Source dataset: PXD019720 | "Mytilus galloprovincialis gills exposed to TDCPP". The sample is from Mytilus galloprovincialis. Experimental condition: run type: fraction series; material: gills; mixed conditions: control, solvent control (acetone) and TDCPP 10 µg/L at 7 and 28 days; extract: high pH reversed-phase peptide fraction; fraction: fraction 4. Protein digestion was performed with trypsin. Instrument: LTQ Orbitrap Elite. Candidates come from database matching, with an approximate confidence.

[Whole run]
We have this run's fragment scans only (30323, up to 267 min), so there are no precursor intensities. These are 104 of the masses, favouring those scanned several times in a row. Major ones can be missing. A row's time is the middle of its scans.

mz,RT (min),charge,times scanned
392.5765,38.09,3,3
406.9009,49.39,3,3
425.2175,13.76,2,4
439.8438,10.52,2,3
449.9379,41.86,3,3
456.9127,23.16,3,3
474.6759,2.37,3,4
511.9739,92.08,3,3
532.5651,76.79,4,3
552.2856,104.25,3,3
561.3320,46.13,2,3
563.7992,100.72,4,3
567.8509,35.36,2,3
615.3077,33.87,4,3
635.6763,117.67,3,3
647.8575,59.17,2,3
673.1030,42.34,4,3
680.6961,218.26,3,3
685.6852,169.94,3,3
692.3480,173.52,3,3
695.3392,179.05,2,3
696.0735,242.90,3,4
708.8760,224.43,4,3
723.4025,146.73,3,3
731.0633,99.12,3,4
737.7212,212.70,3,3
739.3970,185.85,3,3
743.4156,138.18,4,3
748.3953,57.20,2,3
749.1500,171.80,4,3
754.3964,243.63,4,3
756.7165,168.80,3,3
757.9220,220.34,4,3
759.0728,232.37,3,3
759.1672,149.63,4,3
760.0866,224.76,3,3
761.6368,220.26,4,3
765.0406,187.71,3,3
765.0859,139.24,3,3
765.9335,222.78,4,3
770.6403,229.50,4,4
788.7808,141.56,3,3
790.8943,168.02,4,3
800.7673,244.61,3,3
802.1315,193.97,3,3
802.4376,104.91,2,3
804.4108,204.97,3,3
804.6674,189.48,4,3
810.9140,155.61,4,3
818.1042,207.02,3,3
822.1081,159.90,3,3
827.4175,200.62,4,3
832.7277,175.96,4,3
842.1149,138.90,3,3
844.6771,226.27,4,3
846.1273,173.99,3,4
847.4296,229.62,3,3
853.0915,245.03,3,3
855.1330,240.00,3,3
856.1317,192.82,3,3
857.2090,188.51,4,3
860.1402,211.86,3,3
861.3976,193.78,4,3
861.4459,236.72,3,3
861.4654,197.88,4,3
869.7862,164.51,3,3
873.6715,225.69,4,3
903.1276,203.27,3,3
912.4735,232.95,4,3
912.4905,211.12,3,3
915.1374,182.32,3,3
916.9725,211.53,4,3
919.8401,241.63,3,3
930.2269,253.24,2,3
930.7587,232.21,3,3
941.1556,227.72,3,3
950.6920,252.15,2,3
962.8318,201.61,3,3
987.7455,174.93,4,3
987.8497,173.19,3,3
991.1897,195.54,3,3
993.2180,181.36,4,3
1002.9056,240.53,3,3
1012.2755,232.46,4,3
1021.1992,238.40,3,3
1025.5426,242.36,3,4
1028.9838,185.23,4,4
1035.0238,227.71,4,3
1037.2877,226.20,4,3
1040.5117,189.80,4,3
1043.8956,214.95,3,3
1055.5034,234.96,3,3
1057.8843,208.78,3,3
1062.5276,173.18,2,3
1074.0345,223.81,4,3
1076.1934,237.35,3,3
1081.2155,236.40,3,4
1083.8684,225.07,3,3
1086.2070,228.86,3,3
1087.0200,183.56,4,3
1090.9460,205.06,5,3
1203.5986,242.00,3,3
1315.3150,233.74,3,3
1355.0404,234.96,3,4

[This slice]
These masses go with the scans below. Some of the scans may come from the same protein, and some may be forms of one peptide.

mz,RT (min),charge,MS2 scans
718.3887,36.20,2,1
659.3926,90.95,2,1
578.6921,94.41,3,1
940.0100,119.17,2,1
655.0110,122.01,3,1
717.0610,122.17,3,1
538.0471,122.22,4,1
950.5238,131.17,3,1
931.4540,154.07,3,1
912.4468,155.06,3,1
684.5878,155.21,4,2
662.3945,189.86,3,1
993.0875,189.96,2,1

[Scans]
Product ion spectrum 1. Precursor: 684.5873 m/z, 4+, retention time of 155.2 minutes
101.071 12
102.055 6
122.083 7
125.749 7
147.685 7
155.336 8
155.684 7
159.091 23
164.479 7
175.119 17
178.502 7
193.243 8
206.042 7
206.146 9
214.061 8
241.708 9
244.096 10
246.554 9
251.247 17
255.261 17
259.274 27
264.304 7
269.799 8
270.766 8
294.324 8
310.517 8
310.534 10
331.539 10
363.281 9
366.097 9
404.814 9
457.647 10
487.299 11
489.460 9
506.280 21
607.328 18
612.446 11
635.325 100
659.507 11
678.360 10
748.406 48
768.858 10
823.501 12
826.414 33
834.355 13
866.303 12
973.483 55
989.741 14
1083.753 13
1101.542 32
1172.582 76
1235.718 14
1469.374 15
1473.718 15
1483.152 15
Top hit: [TMT6plex]-FEEIQSTPESWAQFSHDNVVR
Posterior probability: 90%
From: Tektin (MGAL_10B089700, A0A8B6FPY5)
Annotation: 101.071 = immonium Q, 102.055 = immonium E, 159.091 = immonium W, 175.119 = y1, 487.299 = y4, 506.280 = b2, 607.328 = a3, 635.325 = b3, 748.406 = b4, 826.414 = y7, 973.483 = y8, 1101.542 = y9, 1172.582 = y10

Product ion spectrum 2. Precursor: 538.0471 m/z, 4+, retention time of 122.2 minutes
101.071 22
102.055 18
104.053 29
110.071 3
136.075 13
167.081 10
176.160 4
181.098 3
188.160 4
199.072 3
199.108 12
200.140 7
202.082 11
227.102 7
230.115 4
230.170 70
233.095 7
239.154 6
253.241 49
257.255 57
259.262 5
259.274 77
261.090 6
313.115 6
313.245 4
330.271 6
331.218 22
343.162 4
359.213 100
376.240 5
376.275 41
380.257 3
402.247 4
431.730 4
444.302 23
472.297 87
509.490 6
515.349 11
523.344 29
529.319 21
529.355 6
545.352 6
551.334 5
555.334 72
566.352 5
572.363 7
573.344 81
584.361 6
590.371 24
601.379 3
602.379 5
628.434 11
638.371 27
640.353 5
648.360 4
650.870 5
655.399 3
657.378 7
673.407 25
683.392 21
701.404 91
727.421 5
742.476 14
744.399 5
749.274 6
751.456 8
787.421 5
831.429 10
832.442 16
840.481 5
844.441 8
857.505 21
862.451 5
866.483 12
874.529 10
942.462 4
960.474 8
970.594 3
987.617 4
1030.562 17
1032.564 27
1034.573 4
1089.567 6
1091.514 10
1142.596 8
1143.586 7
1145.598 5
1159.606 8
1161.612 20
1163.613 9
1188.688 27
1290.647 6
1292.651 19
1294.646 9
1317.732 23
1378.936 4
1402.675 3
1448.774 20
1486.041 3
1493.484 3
Top hit: [TMT6plex]-EITQMESNIDNLRK[TMT6plex]
Posterior probability: 99%
From: Tektin (MGAL_10B089700, A0A8B6FPY5)
Annotation: 101.071 = immonium Q, 102.055 = immonium E, 104.053 = immonium M, 202.082 = int(SN), 230.115 = int(TQ), 230.170 = tag ion, 233.095 = int(ME-28), 261.090 = int(ME), 331.218 = a1, 343.162 = int(NID), 359.213 = b1, 376.275 = y1, 380.257 = y4^2, 444.302 = a2, 472.297 = b2, 515.349 = y2-17, 545.352 = a3, 551.334 = y7^2, 555.334 = b3-18, 573.344 = b3, 628.434 = y3-17, 673.407 = a4, 683.392 = b4-18, 701.404 = b4, 742.476 = y4-17, 832.442 = b5, 857.505 = y5-17, 874.529 = y5, 970.594 = y6-17, 987.617 = y6, 1188.688 = y8, 1317.732 = y9, 1448.774 = y10

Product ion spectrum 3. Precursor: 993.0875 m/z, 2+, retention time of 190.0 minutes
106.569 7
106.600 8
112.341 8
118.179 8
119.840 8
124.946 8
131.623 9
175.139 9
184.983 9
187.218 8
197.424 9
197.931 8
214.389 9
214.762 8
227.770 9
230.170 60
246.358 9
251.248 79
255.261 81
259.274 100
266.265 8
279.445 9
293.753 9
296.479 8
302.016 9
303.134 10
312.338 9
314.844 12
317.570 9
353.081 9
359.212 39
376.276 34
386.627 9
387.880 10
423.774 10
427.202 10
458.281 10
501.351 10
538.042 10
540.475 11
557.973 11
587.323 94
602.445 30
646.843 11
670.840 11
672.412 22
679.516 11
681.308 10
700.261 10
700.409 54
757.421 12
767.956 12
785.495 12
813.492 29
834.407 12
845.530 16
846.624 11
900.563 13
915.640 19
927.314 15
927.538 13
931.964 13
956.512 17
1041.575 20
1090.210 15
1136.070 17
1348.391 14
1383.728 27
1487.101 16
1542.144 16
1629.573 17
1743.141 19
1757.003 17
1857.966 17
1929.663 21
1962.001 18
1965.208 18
Top hit: [TMT6plex]-EVEIINNVQDLLK[TMT6plex]
Posterior probability: 99%
From: Tektin (MGAL_10B089700, A0A8B6FPY5)
Annotation: 230.170 = tag ion, 359.212 = b1, 376.276 = y1, 458.281 = b2, 587.323 = b3, 602.445 = y3, 672.412 = a4, 700.409 = b4, 785.495 = a5, 813.492 = b5, 845.530 = y5, 927.538 = b6, 1041.575 = b7, 1383.728 = b10

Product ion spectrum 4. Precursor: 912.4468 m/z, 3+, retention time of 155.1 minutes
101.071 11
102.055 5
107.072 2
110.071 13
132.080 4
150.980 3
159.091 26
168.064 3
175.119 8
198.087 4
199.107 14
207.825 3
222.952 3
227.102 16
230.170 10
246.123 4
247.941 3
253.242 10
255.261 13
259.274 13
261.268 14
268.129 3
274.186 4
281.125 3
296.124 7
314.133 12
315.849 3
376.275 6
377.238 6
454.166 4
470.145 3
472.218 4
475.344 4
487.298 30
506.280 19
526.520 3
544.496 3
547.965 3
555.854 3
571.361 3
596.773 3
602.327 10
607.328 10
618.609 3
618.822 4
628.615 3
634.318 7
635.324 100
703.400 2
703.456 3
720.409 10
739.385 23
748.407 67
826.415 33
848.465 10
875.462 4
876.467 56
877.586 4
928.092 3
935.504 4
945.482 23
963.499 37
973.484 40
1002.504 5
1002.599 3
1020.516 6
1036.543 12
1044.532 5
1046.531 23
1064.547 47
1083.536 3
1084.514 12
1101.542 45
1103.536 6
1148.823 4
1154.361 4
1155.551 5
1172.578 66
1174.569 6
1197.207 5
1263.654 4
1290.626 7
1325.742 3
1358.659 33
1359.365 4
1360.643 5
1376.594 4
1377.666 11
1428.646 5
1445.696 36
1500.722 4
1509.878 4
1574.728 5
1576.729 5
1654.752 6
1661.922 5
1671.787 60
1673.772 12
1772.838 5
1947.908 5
Same neutral mass as scan 1, at another charge and at about the same time. Recurring here: scan 1's b3, b4, y1, y4, y7, y8, y9 and y10.
Top hit: [TMT6plex]-FEEIQSTPESWAQFSHDNVVR
Posterior probability: 99%
From: Tektin (MGAL_10B089700, A0A8B6FPY5)
Annotation: 101.071 = immonium Q, 102.055 = immonium E, 110.071 = immonium H, 159.091 = immonium W, 175.119 = y1, 199.107 = int(TP), 227.102 = int(PE), 230.170 = tag ion, 274.186 = y2, 296.124 = int(PES-18), 314.133 = int(PES), 377.238 = b1, 454.166 = int(SHDN), 487.298 = y4, 506.280 = b2, 602.327 = y5, 607.328 = a3, 635.324 = b3, 720.409 = a4, 739.385 = y6, 748.407 = b4, 826.415 = y7, 848.465 = a5, 876.467 = b5, 935.504 = a6, 945.482 = b6-18, 963.499 = b6, 973.484 = y8, 1036.543 = a7, 1046.531 = b7-18, 1064.547 = b7, 1083.536 = y9-18, 1084.514 = y9-17, 1101.542 = y9, 1155.551 = y10-17, 1172.578 = y10, 1358.659 = y11, 1360.643 = b10-17, 1377.666 = b10, 1445.696 = y12, 1574.728 = y13, 1654.752 = y14-17, 1671.787 = y14, 1772.838 = y15

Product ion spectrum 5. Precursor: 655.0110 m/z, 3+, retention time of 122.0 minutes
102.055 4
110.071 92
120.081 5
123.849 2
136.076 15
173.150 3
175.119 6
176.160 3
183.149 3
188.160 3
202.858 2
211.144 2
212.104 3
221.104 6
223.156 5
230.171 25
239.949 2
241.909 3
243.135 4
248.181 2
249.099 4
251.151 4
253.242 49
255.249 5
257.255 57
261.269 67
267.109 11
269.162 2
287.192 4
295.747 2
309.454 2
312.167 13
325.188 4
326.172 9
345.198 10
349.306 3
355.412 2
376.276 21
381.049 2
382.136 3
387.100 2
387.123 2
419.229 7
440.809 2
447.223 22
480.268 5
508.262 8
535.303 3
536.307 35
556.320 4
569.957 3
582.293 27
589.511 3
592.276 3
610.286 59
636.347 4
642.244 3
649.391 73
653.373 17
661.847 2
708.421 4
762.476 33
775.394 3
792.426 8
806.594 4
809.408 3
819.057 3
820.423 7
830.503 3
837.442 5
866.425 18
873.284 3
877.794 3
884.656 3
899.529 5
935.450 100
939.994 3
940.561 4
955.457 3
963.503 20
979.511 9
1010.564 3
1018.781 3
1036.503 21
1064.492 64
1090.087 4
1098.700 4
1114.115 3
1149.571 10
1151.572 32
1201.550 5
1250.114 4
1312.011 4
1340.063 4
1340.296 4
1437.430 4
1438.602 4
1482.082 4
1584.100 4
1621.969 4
Top hit: [TMT6plex]-GC[Carbamidomethyl]YPLDEHILC[Carbamidomethyl]K[TMT6plex]
Posterior probability: 99%
From: Lipoma-prefererred partner (MGAL_10B071696, A0A8B6C583)
Annotation: 102.055 = immonium E, 110.071 = immonium H, 136.076 = immonium Y, 183.149 = int(PL-28), 211.144 = int(PL), 223.156 = int(HI-28), 230.171 = tag ion, 249.099 = int(EH-18), 251.151 = int(HI), 267.109 = int(EH), 287.192 = b1, 326.172 = int(PLD), 376.276 = y1, 382.136 = int(DEH), 419.229 = a2, 447.223 = b2, 536.307 = y2, 582.293 = a3, 592.276 = b3-18, 610.286 = b3, 649.391 = y3, 762.476 = y4, 792.426 = a5, 820.423 = b5, 899.529 = y5, 935.450 = b6, 1010.564 = y6-18, 1036.503 = a7, 1064.492 = b7, 1201.550 = b8

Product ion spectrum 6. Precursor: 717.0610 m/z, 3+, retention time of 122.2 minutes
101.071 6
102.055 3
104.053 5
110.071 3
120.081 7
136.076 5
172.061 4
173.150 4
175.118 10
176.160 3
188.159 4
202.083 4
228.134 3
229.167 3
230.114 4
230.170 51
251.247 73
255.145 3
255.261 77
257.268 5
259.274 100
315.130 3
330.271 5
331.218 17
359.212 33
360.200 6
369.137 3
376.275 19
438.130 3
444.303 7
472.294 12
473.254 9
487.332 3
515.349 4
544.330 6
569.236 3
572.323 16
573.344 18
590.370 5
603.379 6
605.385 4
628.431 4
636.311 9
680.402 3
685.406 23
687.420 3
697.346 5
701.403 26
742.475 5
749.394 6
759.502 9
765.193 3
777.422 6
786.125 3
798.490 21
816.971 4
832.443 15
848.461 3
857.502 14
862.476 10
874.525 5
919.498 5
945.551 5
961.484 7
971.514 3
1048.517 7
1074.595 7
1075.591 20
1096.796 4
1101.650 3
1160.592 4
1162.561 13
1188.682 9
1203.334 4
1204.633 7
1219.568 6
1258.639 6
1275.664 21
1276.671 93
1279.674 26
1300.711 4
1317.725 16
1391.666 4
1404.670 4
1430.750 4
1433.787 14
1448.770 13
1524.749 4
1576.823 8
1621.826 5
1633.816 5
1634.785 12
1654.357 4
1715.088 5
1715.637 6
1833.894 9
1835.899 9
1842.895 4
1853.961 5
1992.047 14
Same neutral mass as scan 2, in a different charge state and at about the same time. Recurring here: scan 2's b3, b4, b5, y1, y5, y8, y9 and y10.
Top hit: [TMT6plex]-EITQMESNIDNLRK[TMT6plex]
Posterior probability: 99%
From: Tektin (MGAL_10B089700, A0A8B6FPY5)
Annotation: 101.071 = immonium Q, 102.055 = immonium E, 104.053 = immonium M, 230.170 = tag ion, 331.218 = a1, 359.212 = b1, 376.275 = y1, 444.303 = a2, 472.294 = b2, 515.349 = y2-17, 573.344 = b3, 628.431 = y3-17, 701.403 = b4, 742.475 = y4-17, 759.502 = y4, 832.443 = b5, 857.502 = y5-17, 874.525 = y5, 961.484 = b6, 1048.517 = b7, 1101.650 = y7, 1162.561 = b8, 1188.682 = y8, 1300.711 = y9-17, 1317.725 = y9, 1430.750 = y10-18, 1448.770 = y10, 1576.823 = y11

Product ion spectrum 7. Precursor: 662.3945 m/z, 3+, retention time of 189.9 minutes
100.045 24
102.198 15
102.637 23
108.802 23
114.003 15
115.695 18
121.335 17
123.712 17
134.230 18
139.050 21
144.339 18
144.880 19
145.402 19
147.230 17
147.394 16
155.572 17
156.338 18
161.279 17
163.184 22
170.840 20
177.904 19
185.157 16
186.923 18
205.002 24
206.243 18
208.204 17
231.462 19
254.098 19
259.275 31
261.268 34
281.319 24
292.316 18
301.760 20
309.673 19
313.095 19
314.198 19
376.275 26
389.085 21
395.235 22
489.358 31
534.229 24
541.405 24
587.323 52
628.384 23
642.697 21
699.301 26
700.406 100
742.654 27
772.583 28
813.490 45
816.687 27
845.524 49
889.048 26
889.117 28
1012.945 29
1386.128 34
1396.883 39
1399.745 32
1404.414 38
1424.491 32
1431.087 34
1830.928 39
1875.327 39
The same neutral mass as scan 3, at another charge and at about the same time. Shared peaks include scan 3's b3, b4, b5, y1 and y5.
Top hit: [TMT6plex]-EVEIINNVQDLLK[TMT6plex]
Posterior probability: 98%
From: Tektin (MGAL_10B089700, A0A8B6FPY5)
Annotation: 376.275 = y1, 489.358 = y2, 587.323 = b3, 700.406 = b4, 813.490 = b5, 845.524 = y5

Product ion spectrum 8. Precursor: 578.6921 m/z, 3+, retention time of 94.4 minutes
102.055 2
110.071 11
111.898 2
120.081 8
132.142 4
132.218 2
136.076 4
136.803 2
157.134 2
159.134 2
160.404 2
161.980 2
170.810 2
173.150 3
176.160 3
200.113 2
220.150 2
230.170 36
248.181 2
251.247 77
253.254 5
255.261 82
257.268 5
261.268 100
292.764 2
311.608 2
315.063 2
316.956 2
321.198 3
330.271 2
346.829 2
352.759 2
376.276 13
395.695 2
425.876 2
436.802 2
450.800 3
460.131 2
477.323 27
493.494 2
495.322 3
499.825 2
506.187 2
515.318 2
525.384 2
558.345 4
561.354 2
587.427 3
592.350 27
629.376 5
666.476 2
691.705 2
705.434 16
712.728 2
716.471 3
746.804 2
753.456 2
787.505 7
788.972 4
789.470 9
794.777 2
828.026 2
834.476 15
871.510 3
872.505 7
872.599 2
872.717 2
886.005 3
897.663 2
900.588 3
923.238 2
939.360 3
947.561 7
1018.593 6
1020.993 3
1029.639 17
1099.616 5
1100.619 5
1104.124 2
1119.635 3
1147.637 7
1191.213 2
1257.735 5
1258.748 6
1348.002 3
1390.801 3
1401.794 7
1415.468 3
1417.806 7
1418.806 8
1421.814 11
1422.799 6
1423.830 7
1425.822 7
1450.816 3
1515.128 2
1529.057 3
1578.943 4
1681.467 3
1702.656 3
Top hit: [TMT6plex]-K[TMT6plex]EALEIDTK[TMT6plex]
Posterior probability: 99%
From: Tektin (MGAL_10B089700, A0A8B6FPY5)
Annotation: 102.055 = immonium E, 230.170 = tag ion, 376.276 = y1, 450.800 = b4^2, 477.323 = y2, 515.318 = b5^2, 587.427 = b1, 592.350 = y3, 629.376 = b7^2, 705.434 = y4, 716.471 = b2, 787.505 = b3, 834.476 = y5, 872.599 = a4, 900.588 = b4, 947.561 = y6, 1018.593 = y7, 1029.639 = b5, 1147.637 = y8, 1257.735 = b7, 1258.748 = b7+i

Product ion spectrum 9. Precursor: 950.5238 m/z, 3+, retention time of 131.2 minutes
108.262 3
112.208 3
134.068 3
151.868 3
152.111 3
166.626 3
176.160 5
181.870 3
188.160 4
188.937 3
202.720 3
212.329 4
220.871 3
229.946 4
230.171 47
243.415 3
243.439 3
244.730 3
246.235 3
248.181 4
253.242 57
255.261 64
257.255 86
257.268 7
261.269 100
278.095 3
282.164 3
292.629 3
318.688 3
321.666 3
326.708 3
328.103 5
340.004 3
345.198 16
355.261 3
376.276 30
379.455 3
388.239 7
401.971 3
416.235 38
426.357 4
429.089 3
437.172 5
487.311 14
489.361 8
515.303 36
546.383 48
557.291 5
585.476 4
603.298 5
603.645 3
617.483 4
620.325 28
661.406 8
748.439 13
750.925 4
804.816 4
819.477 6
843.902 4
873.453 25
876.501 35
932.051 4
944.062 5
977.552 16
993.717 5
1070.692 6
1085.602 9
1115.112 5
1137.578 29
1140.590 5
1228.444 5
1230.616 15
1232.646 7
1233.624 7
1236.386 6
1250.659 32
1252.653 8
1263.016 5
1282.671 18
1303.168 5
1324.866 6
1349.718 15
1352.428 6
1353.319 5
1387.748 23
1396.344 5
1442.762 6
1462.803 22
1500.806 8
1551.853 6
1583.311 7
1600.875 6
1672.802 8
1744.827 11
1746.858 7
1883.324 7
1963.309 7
Top hit: [TMT6plex]-DAVPSK[TMT6plex]SEDIVLC[Carbamidomethyl]TGASDGIK[TMT6plex]
Posterior probability: 99%
From: alanine transaminase (MGAL_10B047857, A0A8B6EIW3)
Annotation: 230.171 = tag ion, 345.198 = b1, 376.276 = y1, 388.239 = a2, 416.235 = b2, 487.311 = a3, 489.361 = y2, 515.303 = b3, 546.383 = y3, 661.406 = y4, 748.439 = y5, 750.925 = b10^2, 819.477 = y6, 873.453 = int(PSK[TMT6plex]SED), 876.501 = y7, 977.552 = y8, 1137.578 = y9, 1232.646 = y10-18, 1233.624 = y10-17, 1250.659 = y10, 1349.718 = y11, 1387.748 = b9, 1462.803 = y12

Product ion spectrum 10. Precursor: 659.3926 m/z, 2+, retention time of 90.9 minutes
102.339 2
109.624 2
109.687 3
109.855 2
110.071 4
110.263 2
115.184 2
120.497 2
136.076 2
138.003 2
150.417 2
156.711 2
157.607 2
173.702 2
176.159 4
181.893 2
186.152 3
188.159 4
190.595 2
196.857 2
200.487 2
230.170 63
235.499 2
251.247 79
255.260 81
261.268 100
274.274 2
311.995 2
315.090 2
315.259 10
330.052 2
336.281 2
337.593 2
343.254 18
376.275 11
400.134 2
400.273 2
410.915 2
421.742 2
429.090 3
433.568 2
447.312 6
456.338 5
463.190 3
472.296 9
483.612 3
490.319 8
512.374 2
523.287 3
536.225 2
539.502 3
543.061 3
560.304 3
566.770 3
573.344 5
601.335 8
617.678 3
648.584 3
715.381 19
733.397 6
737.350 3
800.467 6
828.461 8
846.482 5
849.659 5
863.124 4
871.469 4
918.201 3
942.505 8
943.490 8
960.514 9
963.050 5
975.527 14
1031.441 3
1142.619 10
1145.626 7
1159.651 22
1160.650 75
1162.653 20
Top hit: [TMT6plex]-LEENLNK[TMT6plex]
Posterior probability: 85%
Alternatives: [TMT6plex]-LEENINK[TMT6plex] [5%]
Leucine and isoleucine cannot be told apart here.
From: Tektin (MGAL_10B089700, A0A8B6FPY5)
Annotation, assuming the first: 230.170 = tag ion, 315.259 = a1, 343.254 = b1, 376.275 = y1, 472.296 = b2, 490.319 = y2, 573.344 = a3, 601.335 = b3, 715.381 = b4, 800.467 = a5, 828.461 = b5, 846.482 = y5, 942.505 = b6, 975.527 = y6

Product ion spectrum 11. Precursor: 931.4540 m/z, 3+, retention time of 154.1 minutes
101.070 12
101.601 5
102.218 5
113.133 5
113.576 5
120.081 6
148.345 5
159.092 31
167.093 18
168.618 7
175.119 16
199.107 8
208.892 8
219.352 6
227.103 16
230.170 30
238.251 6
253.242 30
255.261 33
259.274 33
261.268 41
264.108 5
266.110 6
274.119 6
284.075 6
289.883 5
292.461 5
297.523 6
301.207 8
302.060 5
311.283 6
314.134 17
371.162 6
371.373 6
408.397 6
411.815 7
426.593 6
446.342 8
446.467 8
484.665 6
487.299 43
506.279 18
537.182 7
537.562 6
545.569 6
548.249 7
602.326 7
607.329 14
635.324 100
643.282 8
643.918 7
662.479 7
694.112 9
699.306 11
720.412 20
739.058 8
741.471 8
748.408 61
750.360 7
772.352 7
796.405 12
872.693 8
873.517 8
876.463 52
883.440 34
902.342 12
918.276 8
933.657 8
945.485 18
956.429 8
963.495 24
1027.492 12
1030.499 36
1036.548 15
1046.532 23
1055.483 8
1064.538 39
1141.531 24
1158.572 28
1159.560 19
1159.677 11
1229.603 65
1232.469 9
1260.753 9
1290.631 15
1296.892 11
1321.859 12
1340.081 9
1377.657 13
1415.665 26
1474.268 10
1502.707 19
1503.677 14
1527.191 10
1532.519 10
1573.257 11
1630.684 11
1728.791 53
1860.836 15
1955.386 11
Relative to scan 1, the neutral mass is about 57.02 Da heavier. The peaks in common include scan 1's b2, b3, b4, y1 and y4. Shifted by that mass: scan 1's y7 to 883.440, y8 to 1030.499, y9 to 1158.572, y10 to 1229.603.
Top hit: [TMT6plex]-FEEIQSTPESWAQFSH[Carbamidomethyl]DNVVR
Posterior probability: 75%
From: Tektin (MGAL_10B089700, A0A8B6FPY5), if the peptide is right
Annotation: 101.070 = immonium Q, 120.081 = immonium F, 159.092 = immonium W, 175.119 = y1, 199.107 = int(TP), 227.103 = int(PE), 230.170 = tag ion, 274.119 = int(SW), 314.134 = int(PES), 487.299 = y4, 506.279 = b2, 602.326 = y5, 607.329 = a3, 635.324 = b3, 699.306 = int(PESWAQ), 720.412 = a4, 748.408 = b4, 796.405 = y6, 876.463 = b5, 883.440 = y7, 945.485 = b6-18, 963.495 = b6, 1030.499 = y8, 1036.548 = a7, 1046.532 = b7-18, 1064.538 = b7, 1141.531 = y9-17, 1158.572 = y9, 1229.603 = y10, 1290.631 = b9, 1377.657 = b10, 1415.665 = y11, 1502.707 = y12, 1728.791 = y14

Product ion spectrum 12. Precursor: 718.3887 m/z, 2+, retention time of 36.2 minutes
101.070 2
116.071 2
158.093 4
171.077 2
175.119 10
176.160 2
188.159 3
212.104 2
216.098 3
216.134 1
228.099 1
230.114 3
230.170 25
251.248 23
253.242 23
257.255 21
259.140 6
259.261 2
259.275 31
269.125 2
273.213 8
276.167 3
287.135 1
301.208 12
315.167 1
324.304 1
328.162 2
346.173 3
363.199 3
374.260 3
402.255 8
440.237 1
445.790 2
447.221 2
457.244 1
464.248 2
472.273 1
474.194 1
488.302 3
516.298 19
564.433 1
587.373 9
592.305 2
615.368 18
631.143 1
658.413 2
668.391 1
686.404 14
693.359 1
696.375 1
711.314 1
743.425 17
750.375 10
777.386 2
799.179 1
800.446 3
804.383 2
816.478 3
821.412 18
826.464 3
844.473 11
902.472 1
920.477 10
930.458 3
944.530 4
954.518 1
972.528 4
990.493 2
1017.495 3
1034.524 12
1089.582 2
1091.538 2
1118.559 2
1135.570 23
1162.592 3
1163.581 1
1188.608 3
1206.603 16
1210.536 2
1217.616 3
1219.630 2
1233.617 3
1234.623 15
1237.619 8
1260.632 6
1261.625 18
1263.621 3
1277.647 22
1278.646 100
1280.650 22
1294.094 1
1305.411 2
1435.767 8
Top hit: [TMT6plex]-ATNVAGTQTSTR
Posterior probability: 99%
From: Ig-like domain-containing protein (MGAL_10B015578, A0A8B6HCT8)
Annotation: 101.070 = immonium Q, 158.093 = y1-17, 175.119 = y1, 212.104 = int(AGT-18), 230.114 = int(AGT), 230.170 = tag ion, 259.140 = y2-17, 269.125 = int(GTQ-18), 273.213 = a1, 276.167 = y2, 287.135 = int(GTQ), 301.208 = b1, 315.167 = int(TNV), 346.173 = y3-17, 363.199 = y3, 374.260 = a2, 402.255 = b2, 447.221 = y4-17, 464.248 = y4, 488.302 = a3, 516.298 = b3, 587.373 = a4, 592.305 = y5, 615.368 = b4, 658.413 = a5, 668.391 = b5-18, 686.404 = b5, 693.359 = y6, 743.425 = b6, 750.375 = y7, 804.383 = y8-17, 816.478 = a7, 821.412 = y8, 826.464 = b7-18, 844.473 = b7, 902.472 = y9-18, 920.477 = y9, 954.518 = b8-18, 972.528 = b8, 1017.495 = y10-17, 1034.524 = y10, 1135.570 = y11, 1435.767 = parent

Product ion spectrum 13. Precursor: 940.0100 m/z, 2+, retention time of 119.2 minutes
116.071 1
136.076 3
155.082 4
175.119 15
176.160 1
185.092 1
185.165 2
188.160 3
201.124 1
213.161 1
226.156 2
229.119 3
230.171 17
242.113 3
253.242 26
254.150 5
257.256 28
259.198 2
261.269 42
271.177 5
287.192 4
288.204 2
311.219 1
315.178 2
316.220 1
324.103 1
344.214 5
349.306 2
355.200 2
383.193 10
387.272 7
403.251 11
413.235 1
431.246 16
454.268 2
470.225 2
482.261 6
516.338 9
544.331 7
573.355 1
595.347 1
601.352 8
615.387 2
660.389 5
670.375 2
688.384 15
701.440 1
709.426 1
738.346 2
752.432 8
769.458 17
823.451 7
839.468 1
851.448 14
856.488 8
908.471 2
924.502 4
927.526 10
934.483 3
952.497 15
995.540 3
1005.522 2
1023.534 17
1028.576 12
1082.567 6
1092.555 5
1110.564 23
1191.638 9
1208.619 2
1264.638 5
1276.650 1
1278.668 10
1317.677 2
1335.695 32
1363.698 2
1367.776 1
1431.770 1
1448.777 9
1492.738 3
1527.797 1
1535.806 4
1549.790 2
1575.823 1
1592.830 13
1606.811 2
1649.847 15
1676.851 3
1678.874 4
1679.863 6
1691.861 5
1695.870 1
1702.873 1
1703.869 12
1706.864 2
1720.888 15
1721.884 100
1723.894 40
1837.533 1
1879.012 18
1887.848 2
Top hit: [TMT6plex]-GGSIGSYTASPGVEVIR
Posterior probability: 99%
From: alanine transaminase (MGAL_10B047857, A0A8B6EIW3)
Annotation: 136.076 = immonium Y, 155.082 = int(PG), 175.119 = y1, 185.092 = int(SP), 185.165 = int(VI-28), 201.124 = int(SI), 213.161 = int(VI), 229.119 = int(VE), 230.171 = tag ion, 242.113 = int(SPG), 254.150 = int(PGV), 259.198 = a1, 271.177 = y2-17, 287.192 = b1, 288.204 = y2, 316.220 = a2, 344.214 = b2, 383.193 = int(PGVE), 387.272 = y3, 403.251 = a3, 413.235 = b3-18, 431.246 = b3, 482.261 = int(PGVEV), 516.338 = a4, 544.331 = b4, 573.355 = a5, 595.347 = int(PGVEVI), 601.352 = b5, 615.387 = y5, 660.389 = a6, 670.375 = b6-18, 688.384 = b6, 752.432 = y7-17, 769.458 = y7, 823.451 = a7, 839.468 = y8-17, 851.448 = b7, 856.488 = y8, 924.502 = a8, 927.526 = y9, 934.483 = b8-18, 952.497 = b8, 995.540 = a9, 1005.522 = b9-18, 1023.534 = b9, 1028.576 = y10, 1082.567 = a10, 1092.555 = b10-18, 1110.564 = b10, 1191.638 = y11, 1264.638 = b12, 1278.668 = y12, 1317.677 = y13-18, 1335.695 = y13, 1363.698 = b13, 1448.777 = y14, 1492.738 = b14, 1535.806 = y15, 1592.830 = y16, 1879.012 = parent

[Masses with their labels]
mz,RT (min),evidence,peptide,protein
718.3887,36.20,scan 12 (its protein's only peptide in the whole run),[TMT6plex]-ATNVAGTQTSTR,Ig-like domain-containing protein (A0A8B6HCT8) (rests on one peptide)
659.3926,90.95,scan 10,[TMT6plex]-LEENLNK[TMT6plex],Tektin (A0A8B6FPY5)
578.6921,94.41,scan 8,[TMT6plex]-K[TMT6plex]EALEIDTK[TMT6plex],Tektin (A0A8B6FPY5)
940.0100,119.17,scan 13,[TMT6plex]-GGSIGSYTASPGVEVIR,alanine transaminase (A0A8B6EIW3)
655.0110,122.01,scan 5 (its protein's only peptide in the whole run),[TMT6plex]-GC[Carbamidomethyl]YPLDEHILC[Carbamidomethyl]K[TMT6plex],Lipoma-prefererred partner (A0A8B6C583) (rests on one peptide)
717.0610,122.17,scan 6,[TMT6plex]-EITQMESNIDNLRK[TMT6plex],Tektin (A0A8B6FPY5)
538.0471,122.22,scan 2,[TMT6plex]-EITQMESNIDNLRK[TMT6plex],Tektin (A0A8B6FPY5)
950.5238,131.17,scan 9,[TMT6plex]-DAVPSK[TMT6plex]SEDIVLC[Carbamidomethyl]TGASDGIK[TMT6plex],alanine transaminase (A0A8B6EIW3)
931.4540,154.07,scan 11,[TMT6plex]-FEEIQSTPESWAQFSH[Carbamidomethyl]DNVVR (uncertain),"Tektin (A0A8B6FPY5), if the peptide is right"
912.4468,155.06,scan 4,[TMT6plex]-FEEIQSTPESWAQFSHDNVVR,Tektin (A0A8B6FPY5)
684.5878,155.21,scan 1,[TMT6plex]-FEEIQSTPESWAQFSHDNVVR,Tektin (A0A8B6FPY5)
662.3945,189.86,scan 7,[TMT6plex]-EVEIINNVQDLLK[TMT6plex],Tektin (A0A8B6FPY5)
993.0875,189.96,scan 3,[TMT6plex]-EVEIINNVQDLLK[TMT6plex],Tektin (A0A8B6FPY5)

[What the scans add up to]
- Scans 1, 2, 3, 4, 6, 7, 8 and 10: 5 peptides of Tektin (MGAL_10B089700, A0A8B6FPY5). These scans cover residues 181-193, 221-229, 249-269, 320-326 and 330-343 of its 449 residues. Scan 11 may belong here too.
- Scans 9 and 13: 2 peptides of alanine transaminase (MGAL_10B047857, A0A8B6EIW3). These scans cover residues 115-131 and 142-162 of its 493 residues.